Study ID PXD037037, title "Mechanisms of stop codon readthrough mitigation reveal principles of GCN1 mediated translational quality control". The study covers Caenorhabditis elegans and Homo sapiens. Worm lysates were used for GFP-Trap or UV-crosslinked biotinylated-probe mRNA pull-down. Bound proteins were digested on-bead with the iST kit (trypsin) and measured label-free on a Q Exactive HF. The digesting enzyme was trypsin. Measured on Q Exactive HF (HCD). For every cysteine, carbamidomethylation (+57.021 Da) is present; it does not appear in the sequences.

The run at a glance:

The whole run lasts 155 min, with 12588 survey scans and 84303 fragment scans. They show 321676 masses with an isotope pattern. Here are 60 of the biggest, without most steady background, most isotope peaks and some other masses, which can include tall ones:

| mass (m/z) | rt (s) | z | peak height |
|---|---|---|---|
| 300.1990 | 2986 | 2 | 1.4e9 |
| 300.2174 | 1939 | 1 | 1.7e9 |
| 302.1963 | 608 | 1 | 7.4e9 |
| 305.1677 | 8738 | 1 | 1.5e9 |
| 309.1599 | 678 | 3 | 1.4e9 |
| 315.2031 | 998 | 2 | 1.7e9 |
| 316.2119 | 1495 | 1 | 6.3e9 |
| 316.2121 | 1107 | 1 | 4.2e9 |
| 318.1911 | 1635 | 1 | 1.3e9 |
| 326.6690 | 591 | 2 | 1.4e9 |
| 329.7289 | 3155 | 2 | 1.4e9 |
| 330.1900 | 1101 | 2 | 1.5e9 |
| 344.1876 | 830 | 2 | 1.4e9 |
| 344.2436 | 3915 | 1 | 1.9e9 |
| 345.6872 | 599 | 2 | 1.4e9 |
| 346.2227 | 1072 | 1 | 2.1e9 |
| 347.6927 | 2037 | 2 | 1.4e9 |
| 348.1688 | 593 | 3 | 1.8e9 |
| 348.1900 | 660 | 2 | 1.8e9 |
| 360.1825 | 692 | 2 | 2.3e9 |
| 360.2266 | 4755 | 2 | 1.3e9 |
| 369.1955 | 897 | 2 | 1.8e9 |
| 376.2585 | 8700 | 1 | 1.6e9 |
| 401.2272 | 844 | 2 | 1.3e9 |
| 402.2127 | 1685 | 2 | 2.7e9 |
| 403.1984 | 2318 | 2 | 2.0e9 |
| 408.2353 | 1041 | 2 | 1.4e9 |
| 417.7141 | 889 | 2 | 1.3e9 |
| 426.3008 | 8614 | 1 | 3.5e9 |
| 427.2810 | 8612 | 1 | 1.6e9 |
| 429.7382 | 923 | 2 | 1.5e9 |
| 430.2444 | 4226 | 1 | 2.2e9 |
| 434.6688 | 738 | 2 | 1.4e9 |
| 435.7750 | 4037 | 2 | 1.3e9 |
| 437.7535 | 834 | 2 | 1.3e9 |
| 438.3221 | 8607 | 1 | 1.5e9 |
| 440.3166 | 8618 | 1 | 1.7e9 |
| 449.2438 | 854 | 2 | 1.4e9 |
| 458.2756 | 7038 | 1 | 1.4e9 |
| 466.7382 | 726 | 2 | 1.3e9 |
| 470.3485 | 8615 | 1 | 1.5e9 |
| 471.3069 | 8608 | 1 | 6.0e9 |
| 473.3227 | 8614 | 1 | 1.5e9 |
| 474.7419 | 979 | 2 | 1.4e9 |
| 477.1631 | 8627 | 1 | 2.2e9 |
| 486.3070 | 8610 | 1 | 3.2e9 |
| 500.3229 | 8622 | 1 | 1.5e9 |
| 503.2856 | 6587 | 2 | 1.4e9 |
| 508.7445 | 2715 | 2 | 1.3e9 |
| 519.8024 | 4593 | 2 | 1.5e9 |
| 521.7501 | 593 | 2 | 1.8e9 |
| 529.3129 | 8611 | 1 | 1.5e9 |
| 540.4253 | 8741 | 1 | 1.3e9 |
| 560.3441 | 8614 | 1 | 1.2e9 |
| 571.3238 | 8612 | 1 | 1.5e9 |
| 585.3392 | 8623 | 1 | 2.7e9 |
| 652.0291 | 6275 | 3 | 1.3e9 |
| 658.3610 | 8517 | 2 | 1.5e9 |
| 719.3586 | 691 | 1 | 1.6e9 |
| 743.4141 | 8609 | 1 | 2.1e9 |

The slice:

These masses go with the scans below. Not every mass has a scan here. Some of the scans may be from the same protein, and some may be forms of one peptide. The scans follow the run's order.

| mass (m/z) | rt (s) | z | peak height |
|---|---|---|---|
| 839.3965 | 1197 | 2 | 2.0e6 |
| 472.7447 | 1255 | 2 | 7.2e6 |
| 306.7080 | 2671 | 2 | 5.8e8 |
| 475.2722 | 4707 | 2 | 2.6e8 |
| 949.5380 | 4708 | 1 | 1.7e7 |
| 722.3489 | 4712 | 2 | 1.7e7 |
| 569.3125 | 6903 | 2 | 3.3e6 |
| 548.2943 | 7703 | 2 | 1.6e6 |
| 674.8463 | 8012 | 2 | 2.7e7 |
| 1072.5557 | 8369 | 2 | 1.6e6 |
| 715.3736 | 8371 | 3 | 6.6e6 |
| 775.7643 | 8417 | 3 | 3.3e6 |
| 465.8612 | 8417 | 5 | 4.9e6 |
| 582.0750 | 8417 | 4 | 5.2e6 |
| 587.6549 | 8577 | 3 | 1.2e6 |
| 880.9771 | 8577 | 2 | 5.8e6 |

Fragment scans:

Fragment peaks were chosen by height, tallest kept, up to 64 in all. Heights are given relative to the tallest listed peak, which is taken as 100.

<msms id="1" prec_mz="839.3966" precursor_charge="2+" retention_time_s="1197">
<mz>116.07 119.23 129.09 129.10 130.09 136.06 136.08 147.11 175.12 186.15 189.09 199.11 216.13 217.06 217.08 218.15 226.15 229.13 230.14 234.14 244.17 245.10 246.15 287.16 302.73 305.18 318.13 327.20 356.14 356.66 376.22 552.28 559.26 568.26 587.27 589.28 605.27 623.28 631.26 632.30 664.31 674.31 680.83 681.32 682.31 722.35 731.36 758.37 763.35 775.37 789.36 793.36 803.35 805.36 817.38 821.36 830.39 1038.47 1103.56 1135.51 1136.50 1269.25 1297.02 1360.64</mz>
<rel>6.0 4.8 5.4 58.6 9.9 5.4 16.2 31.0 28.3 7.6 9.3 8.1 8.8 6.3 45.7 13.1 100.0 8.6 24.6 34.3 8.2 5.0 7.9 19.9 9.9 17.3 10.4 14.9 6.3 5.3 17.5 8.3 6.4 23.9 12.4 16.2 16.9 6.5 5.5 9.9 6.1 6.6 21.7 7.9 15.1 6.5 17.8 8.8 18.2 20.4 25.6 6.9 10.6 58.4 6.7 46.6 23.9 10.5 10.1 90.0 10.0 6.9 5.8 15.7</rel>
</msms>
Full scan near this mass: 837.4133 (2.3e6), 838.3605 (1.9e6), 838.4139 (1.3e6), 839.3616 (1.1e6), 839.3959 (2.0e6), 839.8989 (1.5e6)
Identified fragments:
1135.51: y11
129.10: y1-H2O
217.08: b2
234.14: y2
147.11: y1
568.26: y11^2
830.39: p-H2O^2
680.83: y13^2
763.35: y8-NH3
731.36: y14^2
376.22: y4
305.18: y3
1360.64: y13
327.20: internal TPK
587.27: b11^2
1038.47: y10
318.13: b3
130.09: y1-NH3
632.30: y12^2
189.09: a2
216.13: y2-H2O
722.35: y14-H2O^2
559.26: y11-H2O^2
356.14: internal PEE
631.26: internal PEETSS
Sequences that fit: {"SETPKPEETSSEAASK": "confident"}
Source protein: Nucleus (CELE_Y43F4B.10, Q8MPP5)

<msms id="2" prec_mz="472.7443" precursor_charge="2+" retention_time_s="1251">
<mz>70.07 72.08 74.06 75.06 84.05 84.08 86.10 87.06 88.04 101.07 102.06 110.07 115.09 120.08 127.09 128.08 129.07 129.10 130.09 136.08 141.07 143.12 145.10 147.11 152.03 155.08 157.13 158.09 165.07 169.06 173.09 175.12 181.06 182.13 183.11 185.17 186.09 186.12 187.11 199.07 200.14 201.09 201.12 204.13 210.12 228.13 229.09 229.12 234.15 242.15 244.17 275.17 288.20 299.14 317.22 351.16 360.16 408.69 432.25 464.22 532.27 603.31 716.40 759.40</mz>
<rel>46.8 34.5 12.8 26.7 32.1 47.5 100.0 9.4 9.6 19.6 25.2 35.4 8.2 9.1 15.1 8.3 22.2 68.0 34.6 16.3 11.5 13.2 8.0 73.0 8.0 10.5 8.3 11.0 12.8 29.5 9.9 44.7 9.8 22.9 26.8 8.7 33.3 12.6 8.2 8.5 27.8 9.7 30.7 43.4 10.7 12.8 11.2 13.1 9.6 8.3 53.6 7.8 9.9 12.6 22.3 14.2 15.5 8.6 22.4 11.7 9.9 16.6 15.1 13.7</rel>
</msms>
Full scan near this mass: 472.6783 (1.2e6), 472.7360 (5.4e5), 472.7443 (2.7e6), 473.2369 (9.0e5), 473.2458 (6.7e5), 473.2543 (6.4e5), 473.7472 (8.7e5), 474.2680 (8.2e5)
Identified fragments:
86.10: imm(L/I)
147.11: y1
129.10: y1-H2O
84.08: imm(K-NH3)
204.13: y2
130.09: y1-NH3
72.08: imm(V)
186.09: b2
84.05: imm(Q-NH3)
169.06: b2-NH3
432.25: y4
317.22: y3
101.07: imm(Q)
759.40: y7
186.12: y2-H2O
158.09: a2
88.04: imm(D)
87.06: imm(N)
187.11: y2-NH3
Sequences that fit: {"GQNNVDLGK": "confident"}
Source protein: TPR_REGION domain-containing protein (ttc-17, Q22554)
Likely co-fragmented peptide: QVLAEQGAK [z=2] - b2 228.13, y3 275.17, y5 532.27, y6 603.31, y7 716.40

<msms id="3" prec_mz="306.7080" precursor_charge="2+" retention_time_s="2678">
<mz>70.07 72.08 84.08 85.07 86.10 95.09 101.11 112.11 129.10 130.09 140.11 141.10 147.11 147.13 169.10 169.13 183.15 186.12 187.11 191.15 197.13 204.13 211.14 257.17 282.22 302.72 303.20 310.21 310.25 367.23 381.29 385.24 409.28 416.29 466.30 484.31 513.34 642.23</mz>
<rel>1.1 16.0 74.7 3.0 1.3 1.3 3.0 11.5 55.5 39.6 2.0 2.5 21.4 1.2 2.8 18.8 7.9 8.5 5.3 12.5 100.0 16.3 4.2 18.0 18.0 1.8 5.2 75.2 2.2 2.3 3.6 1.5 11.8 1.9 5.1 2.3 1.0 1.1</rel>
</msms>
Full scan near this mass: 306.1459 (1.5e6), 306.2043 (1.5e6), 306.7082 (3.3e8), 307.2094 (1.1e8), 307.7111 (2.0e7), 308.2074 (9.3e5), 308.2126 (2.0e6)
Identified fragments: -
Sequences that fit: unidentified

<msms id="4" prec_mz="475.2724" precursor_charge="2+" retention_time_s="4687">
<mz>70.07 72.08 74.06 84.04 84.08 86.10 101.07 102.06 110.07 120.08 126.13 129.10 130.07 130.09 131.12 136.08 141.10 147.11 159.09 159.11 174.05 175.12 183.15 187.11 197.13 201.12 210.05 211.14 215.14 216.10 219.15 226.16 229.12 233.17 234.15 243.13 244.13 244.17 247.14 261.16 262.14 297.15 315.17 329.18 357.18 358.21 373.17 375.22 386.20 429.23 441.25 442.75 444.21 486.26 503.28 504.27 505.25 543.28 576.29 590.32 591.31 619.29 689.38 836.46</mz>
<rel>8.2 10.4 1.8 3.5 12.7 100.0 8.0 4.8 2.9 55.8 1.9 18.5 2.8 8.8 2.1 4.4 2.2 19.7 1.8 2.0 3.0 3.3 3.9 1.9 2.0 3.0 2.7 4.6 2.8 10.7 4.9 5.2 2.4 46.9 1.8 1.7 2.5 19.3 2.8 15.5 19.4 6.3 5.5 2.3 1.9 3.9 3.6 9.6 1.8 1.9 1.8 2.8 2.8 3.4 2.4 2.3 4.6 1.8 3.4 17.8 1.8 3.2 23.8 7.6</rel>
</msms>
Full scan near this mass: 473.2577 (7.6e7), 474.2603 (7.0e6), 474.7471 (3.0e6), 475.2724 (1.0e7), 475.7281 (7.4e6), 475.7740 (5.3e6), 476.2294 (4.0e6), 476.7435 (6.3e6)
Identified fragments:
86.10: imm(L/I)
120.08: imm(F)
233.17: a2
689.38: y6
147.11: y1
262.14: y2
129.10: y1-H2O
590.32: y5
261.16: b2
84.08: imm(K-NH3)
216.10: internal SQ
72.08: imm(V)
375.22: y3
130.09: y1-NH3
101.07: imm(Q)
836.46: y7
297.15: internal VSQ-H2O
315.17: internal VSQ
219.15: internal FV-CO
84.04: imm(Q-NH3)
486.26: y4-NH3
201.12: internal LD-CO
444.21: internal SQLD
247.14: internal FV
229.12: internal LD
503.28: y4
329.18: internal SQL
159.11: internal VS-CO
357.18: internal QLD
187.11: internal VS
Sequences that fit: {"LFVSQLDK": "confident"}
Source protein: Saposin B-type domain-containing protein (spp-10, Q18276)

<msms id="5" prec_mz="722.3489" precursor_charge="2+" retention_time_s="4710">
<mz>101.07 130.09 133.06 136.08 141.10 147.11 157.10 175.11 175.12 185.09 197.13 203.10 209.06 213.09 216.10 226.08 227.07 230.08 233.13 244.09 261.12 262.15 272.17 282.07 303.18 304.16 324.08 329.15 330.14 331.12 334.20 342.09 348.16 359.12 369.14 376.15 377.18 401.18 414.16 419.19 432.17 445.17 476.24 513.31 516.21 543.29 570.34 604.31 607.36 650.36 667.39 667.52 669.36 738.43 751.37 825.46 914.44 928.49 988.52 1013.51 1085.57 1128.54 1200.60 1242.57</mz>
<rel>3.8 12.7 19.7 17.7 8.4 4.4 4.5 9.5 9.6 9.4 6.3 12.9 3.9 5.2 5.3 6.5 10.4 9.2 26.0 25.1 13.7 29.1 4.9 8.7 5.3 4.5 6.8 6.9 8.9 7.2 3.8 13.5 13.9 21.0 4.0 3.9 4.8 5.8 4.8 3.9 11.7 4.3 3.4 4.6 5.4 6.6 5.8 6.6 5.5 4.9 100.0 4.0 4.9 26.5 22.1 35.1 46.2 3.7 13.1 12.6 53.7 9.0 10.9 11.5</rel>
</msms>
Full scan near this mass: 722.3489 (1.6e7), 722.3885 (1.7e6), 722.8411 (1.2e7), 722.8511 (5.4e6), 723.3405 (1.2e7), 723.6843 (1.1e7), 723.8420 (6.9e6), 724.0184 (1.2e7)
Identified fragments:
667.39: y7
1085.57: y11
825.46: y9
738.43: y8
233.13: internal PY-CO
244.09: b2
359.12: b3
136.08: imm(Y)
348.16: internal PYS
261.12: internal PY
342.09: b3-NH3
988.52: y10
1200.60: y12
227.07: b2-NH3
175.12: y1
185.09: internal DP-CO
330.14: internal PYS-H2O
331.12: a3
543.29: y11^2
226.08: b2-H2O
570.34: y6
303.18: y3
216.10: a2
213.09: internal DP
650.36: y7-NH3
513.31: y5
419.19: internal PYSA
376.15: internal DPY
334.20: y7^2
101.07: imm(Q)
Sequences that fit: {"DQDPYSAPGPLGAR": "confident"}
Source protein: CS domain-containing protein (CELE_Y73B6BL.27, Q9GUE9)
Likely co-fragmented peptide: TTNDVYFQVDSR [z=2] - b2 203.10, y2 262.15, y3 377.18, b4 432.17, y4 476.24, y5 604.31, y6 751.37, y7 914.44, y10 1242.57

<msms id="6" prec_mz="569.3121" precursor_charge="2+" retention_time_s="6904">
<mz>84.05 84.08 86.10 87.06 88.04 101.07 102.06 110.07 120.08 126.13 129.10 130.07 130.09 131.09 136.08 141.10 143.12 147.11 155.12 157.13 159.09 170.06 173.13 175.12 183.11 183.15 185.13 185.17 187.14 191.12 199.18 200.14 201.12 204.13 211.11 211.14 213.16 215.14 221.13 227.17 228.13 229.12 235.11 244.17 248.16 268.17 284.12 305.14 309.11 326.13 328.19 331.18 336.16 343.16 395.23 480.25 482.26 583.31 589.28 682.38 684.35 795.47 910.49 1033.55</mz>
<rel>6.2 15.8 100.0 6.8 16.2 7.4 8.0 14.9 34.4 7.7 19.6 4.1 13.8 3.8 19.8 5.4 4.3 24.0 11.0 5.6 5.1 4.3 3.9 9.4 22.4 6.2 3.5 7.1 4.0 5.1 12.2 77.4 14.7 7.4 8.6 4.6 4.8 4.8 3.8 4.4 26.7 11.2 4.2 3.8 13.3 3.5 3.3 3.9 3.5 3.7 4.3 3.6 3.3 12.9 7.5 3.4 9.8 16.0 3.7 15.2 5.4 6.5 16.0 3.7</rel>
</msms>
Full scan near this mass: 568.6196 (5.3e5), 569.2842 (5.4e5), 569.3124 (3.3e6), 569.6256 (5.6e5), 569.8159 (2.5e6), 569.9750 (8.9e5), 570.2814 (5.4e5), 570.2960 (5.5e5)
Identified fragments:
86.10: imm(L/I)
200.14: a2
120.08: imm(F)
228.13: b2
147.11: y1
183.11: internal VT-H2O
129.10: y1-H2O
88.04: imm(D)
910.49: y8
583.31: y5
84.08: imm(K-NH3)
682.38: y6
201.12: internal VT
130.09: y1-NH3
248.16: y2
343.16: b3
229.12: internal LD
482.26: y4
211.11: b2-NH3
395.23: y3
185.17: internal IV-CO
87.06: a1
795.47: y7
213.16: internal IV
328.19: internal DIV
235.11: internal SF
173.13: internal VT-CO
326.13: b3-NH3
336.16: internal TSF
Sequences that fit: {"NLDIVTSFTK": "confident"}
Source protein: CYtochrome P450 family (cyp-37a1, Q9XVA6)

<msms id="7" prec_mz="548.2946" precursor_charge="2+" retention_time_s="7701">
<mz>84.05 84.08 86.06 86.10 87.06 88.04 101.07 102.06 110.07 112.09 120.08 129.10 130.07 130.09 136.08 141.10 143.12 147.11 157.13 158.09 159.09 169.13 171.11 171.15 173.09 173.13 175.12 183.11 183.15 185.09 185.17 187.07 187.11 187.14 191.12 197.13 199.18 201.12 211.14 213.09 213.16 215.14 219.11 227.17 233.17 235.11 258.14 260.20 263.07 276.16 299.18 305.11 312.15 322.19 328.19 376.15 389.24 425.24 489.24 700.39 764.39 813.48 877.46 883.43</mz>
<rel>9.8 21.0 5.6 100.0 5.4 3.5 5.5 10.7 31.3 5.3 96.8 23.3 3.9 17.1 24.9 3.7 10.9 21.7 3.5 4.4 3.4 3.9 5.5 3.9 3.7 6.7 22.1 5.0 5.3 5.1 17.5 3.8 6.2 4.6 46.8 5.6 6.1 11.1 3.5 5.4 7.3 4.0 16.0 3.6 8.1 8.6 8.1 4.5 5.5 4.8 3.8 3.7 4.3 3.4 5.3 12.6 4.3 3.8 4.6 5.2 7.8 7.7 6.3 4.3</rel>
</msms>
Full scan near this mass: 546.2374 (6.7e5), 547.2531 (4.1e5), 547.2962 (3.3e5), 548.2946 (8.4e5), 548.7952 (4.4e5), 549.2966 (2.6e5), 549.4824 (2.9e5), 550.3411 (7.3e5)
Identified fragments:
86.10: imm(L/I)
120.08: imm(F)
191.12: a2
129.10: y1-H2O
147.11: y1
84.08: imm(K-NH3)
130.09: y1-NH3
219.11: b2
376.15: internal LDM(+15.99)
102.06: imm(E)
84.05: imm(E-H2O)
258.14: y2-H2O
764.39: y6
813.48: y7-CH4SO
877.46: y7
199.18: internal LI-CO
263.07: internal DM(+15.99)
700.39: y6-CH4SO
276.16: y2
489.24: internal LDM(+15.99)L
389.24: y3
227.17: internal LI
88.04: imm(D)
Sequences that fit: {"AFLDM(+15.99)LIEK": "confident"}
Source protein: CYtochrome P450 family (cyp-37a1, Q9XVA6)

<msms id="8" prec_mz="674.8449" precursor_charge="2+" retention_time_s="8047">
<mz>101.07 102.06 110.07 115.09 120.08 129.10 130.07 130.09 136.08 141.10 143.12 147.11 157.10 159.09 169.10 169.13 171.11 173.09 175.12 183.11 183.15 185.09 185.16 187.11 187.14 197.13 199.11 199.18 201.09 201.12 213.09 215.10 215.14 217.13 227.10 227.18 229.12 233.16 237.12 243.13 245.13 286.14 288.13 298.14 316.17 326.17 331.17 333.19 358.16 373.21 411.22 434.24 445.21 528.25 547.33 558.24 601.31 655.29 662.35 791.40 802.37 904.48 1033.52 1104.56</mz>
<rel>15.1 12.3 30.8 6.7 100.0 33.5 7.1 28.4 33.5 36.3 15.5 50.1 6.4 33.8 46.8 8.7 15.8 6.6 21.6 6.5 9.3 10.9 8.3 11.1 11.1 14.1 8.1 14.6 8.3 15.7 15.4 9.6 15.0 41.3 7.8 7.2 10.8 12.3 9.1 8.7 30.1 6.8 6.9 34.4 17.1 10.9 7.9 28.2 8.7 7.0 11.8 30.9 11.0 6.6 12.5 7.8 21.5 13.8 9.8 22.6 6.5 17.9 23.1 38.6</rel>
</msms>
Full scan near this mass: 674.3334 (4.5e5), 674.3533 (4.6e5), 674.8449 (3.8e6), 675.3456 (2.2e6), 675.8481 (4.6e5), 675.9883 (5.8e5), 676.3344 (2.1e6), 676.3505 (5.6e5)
Identified fragments:
120.08: imm(F)
147.11: y1
169.10: internal PA
217.13: a2
1104.56: y9
141.10: internal PA-CO
298.14: internal PAE
159.09: imm(W)
129.10: y1-H2O
434.24: y3
245.13: b2
130.09: y1-NH3
333.19: y2
1033.52: y8
791.40: y6
601.31: y10^2
904.48: y7
316.17: b3
201.12: internal DI-CO
215.14: internal IT
197.13: internal IT-H2O
655.29: internal PAEIED
547.33: y4
102.06: imm(E)
411.22: internal PAEI
187.14: internal IT-CO
445.21: b4
229.12: internal DI
662.35: y5
358.16: internal IED
243.13: internal EI
201.09: internal AE
288.13: internal TW
173.09: internal AE-CO
802.37: b7
Sequences that fit: {"FPAEIEDITWK": "confident"}
Source protein: CS domain-containing protein (CELE_Y73B6BL.27, Q9GUE9)

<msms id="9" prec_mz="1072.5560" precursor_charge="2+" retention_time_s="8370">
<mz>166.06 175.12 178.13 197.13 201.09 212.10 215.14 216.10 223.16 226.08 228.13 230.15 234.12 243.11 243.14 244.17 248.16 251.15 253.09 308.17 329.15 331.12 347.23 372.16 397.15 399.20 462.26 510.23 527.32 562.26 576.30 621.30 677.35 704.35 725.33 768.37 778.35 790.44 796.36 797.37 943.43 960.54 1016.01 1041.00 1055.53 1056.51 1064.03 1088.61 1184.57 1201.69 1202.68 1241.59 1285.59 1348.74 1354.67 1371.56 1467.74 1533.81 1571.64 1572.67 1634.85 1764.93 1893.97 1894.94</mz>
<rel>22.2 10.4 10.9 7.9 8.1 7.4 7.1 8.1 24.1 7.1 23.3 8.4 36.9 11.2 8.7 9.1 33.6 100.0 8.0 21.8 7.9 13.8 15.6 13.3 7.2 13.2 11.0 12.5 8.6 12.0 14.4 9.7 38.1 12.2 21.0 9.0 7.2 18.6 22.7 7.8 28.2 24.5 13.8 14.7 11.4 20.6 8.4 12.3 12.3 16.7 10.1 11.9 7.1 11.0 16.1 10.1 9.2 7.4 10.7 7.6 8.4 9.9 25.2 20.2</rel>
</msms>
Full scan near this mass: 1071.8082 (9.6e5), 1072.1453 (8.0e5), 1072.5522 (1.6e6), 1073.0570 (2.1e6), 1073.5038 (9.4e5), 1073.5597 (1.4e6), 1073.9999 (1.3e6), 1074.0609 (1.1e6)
Identified fragments:
251.15: b2
677.35: y6
248.16: y2
943.43: b9
1893.97: y18
960.54: y9
223.16: a2
796.36: b8
308.17: b3
725.33: b7
1056.51: b10
790.44: y7
1201.69: y11
1354.67: b13
347.23: y3
576.30: y5
1016.01: y19^2
331.12: internal DTN
510.23: b5
1184.57: b11
1088.61: y10
1241.59: b12
462.26: y4
1348.74: y12
621.30: b12^2
1467.74: b14
768.37: a8
230.15: y2-H2O
1064.03: p-NH3^2
1634.85: y15
216.10: internal TN
329.15: internal NDV
197.13: internal IT-H2O
1533.81: y14
397.15: internal HGSD
778.35: b8-H2O
215.14: internal IT
Sequences that fit: {"LHGSDTNAFLQGLITNDVTK": "confident"}
Source protein: Aminomethyltransferase folate-binding domain-containing protein (CELE_F39H2.3, G5EE11)

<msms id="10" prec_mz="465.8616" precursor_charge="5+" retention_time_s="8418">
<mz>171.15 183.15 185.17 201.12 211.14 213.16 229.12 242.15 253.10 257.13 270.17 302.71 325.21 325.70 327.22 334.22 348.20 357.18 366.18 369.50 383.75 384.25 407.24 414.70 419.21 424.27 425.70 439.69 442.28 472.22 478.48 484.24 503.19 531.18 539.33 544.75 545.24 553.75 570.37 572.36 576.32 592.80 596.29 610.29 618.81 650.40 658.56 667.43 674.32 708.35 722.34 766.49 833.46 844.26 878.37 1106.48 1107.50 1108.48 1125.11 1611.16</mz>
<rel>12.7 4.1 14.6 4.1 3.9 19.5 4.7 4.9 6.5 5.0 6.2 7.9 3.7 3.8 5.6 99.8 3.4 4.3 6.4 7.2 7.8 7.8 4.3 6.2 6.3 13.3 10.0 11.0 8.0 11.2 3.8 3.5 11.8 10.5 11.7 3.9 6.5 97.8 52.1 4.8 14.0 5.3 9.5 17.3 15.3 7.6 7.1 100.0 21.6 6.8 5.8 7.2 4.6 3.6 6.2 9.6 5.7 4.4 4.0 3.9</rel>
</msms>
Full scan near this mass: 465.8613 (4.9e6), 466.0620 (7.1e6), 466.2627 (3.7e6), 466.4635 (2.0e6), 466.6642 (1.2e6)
Identified fragments:
667.43: y6
334.22: y6^2
553.75: b9^2
570.37: y5
674.32: b11^2
213.16: internal LV
610.29: b10^2
185.17: internal LV-CO
576.32: internal PLHLD
424.27: internal PGIR
503.19: a4
439.69: b7^2
531.18: b4
1106.48: b9
383.75: y7^2
650.40: y6-NH3
766.49: y7
369.50: b9^3
366.18: internal HLD
878.37: b7
722.34: b12-NH3^2
327.22: internal GIR
242.15: internal IQ
229.12: internal LD
183.15: internal PL-CO
201.12: internal LD-CO
544.75: b9-H2O^2
211.14: internal PL
325.70: y6-NH3^2
348.20: internal HPL
Sequences that fit: {"YDDHPLHLDIQLVVPGIRPK": "probable"}
Source protein: CS domain-containing protein (CELE_Y73B6BL.27, Q9GUE9)

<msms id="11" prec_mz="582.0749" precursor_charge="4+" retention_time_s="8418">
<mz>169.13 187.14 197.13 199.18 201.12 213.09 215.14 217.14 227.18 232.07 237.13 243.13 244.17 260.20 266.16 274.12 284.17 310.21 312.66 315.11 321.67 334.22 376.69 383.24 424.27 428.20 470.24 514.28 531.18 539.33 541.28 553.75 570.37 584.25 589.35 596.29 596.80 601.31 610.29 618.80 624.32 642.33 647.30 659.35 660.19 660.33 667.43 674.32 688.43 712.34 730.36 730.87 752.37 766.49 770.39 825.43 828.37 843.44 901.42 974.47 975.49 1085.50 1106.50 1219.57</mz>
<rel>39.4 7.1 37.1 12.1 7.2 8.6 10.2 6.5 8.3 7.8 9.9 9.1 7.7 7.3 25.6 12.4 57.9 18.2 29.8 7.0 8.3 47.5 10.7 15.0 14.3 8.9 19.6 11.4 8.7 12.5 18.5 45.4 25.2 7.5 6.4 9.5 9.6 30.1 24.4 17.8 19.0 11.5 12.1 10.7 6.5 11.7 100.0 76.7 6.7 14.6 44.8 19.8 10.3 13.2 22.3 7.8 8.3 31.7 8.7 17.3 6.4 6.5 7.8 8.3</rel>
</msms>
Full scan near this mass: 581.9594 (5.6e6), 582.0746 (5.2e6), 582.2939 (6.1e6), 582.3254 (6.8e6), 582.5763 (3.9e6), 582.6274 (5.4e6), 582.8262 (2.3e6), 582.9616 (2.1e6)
Same neutral mass as scan 10, at another charge and at about the same time. Shared peaks include that scan's b9, b9^2, b10^2, b11^2, y5, y6, y6^2 and y7.
Identified fragments:
667.43: y6
674.32: b11^2
334.22: y6^2
553.75: b9^2
570.37: y5
610.29: b10^2
730.87: b12^2
383.24: y3-NH3
424.27: internal PGIR
766.49: y7
531.18: b4
1219.57: b10
1106.50: b9
244.17: y2
Sequences that fit: {"YDDHPLHLDIQLVVPGIRPK": "probable"}
Source protein: CS domain-containing protein (CELE_Y73B6BL.27, Q9GUE9)

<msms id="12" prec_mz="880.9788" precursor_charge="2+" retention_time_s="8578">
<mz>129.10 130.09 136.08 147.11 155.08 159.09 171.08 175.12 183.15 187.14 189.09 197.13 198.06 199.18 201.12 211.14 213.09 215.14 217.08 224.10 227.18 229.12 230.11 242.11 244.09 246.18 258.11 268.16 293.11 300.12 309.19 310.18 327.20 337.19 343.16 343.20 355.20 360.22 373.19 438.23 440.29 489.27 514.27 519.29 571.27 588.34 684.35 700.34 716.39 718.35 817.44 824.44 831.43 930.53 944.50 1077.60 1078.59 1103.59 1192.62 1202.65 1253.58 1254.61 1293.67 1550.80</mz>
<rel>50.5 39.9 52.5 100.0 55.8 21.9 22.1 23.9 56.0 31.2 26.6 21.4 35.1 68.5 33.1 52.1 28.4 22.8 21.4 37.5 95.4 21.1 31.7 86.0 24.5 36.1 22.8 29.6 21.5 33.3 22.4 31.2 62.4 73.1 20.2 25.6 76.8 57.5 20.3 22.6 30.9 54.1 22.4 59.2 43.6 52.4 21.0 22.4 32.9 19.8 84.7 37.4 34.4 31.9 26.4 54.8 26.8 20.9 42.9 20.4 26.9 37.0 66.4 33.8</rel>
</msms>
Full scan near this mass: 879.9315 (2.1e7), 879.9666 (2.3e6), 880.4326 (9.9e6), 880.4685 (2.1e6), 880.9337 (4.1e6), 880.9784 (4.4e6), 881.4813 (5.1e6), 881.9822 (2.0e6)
Identified fragments:
147.11: y1
242.11: internal PGS
817.44: y7
355.20: b4
337.19: b4-H2O
1293.67: y11
327.20: a4
360.22: y3
183.15: a2
155.08: internal PG
1077.60: y9
489.27: y4
588.34: y5
211.14: b2
129.10: y1-H2O
571.27: internal PGSLTD
1192.62: y10
130.09: y1-NH3
224.10: internal PGS-H2O
824.44: y15^2
246.18: y2
831.43: b8
1550.80: y14
201.12: internal SL
716.39: y6
930.53: y8
230.11: internal TQ
187.14: internal LT-CO
268.16: b3
189.09: internal TD-CO
944.50: b9
343.20: y3-NH3
244.09: internal EN
215.14: internal LT
197.13: internal LT-H2O
217.08: internal TD
229.12: internal VE
684.35: b7
343.16: internal VEN
Sequences that fit: {"LPGSLTDFITQVENVK": "confident"}
Source protein: TPR_REGION domain-containing protein (ttc-17, Q22554)

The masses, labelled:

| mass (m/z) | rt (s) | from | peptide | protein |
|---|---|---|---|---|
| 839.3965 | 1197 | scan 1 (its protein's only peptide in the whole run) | SETPKPEETSSEAASK | Nucleus (Q8MPP5) (rests on one peptide) |
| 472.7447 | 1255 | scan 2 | GQNNVDLGK | ttc-17 |
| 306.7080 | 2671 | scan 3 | no label | - |
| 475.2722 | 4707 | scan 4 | LFVSQLDK | spp-10 |
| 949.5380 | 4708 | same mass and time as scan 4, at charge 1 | LFVSQLDK | spp-10 |
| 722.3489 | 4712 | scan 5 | DQDPYSAPGPLGAR | CS domain-containing protein (Q9GUE9) |
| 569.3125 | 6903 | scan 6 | NLDIVTSFTK | cyp-37a1 |
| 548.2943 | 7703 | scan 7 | AFLDM(+15.99)LIEK | cyp-37a1 |
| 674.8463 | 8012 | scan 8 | FPAEIEDITWK | CS domain-containing protein (Q9GUE9) |
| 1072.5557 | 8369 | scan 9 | LHGSDTNAFLQGLITNDVTK | Aminomethyltransferase folate-binding domain-containing protein (G5EE11) |
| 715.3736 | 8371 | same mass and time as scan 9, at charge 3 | LHGSDTNAFLQGLITNDVTK | Aminomethyltransferase folate-binding domain-containing protein (G5EE11) |
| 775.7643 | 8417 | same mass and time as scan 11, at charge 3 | YDDHPLHLDIQLVVPGIRPK | CS domain-containing protein (Q9GUE9) |
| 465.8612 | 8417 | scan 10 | YDDHPLHLDIQLVVPGIRPK | CS domain-containing protein (Q9GUE9) |
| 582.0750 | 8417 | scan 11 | YDDHPLHLDIQLVVPGIRPK | CS domain-containing protein (Q9GUE9) |
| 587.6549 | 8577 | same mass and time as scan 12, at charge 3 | LPGSLTDFITQVENVK | ttc-17 |
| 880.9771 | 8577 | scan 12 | LPGSLTDFITQVENVK | ttc-17 |

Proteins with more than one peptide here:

- Scans 2 and 12: 2 peptides of TPR_REGION domain-containing protein (ttc-17, Q22554). These scans cover residues 47-62 and 164-172 of its 1280 residues.
- Scans 5, 8, 10 and 11: 3 peptides of CS domain-containing protein (CELE_Y73B6BL.27, Q9GUE9). These scans cover residues 10-43 and 93-103 of its 131 residues.
- Scans 6 and 7: 2 peptides of CYtochrome P450 family (cyp-37a1, Q9XVA6). These scans cover residues 250-259 and 286-294 of its 508 residues.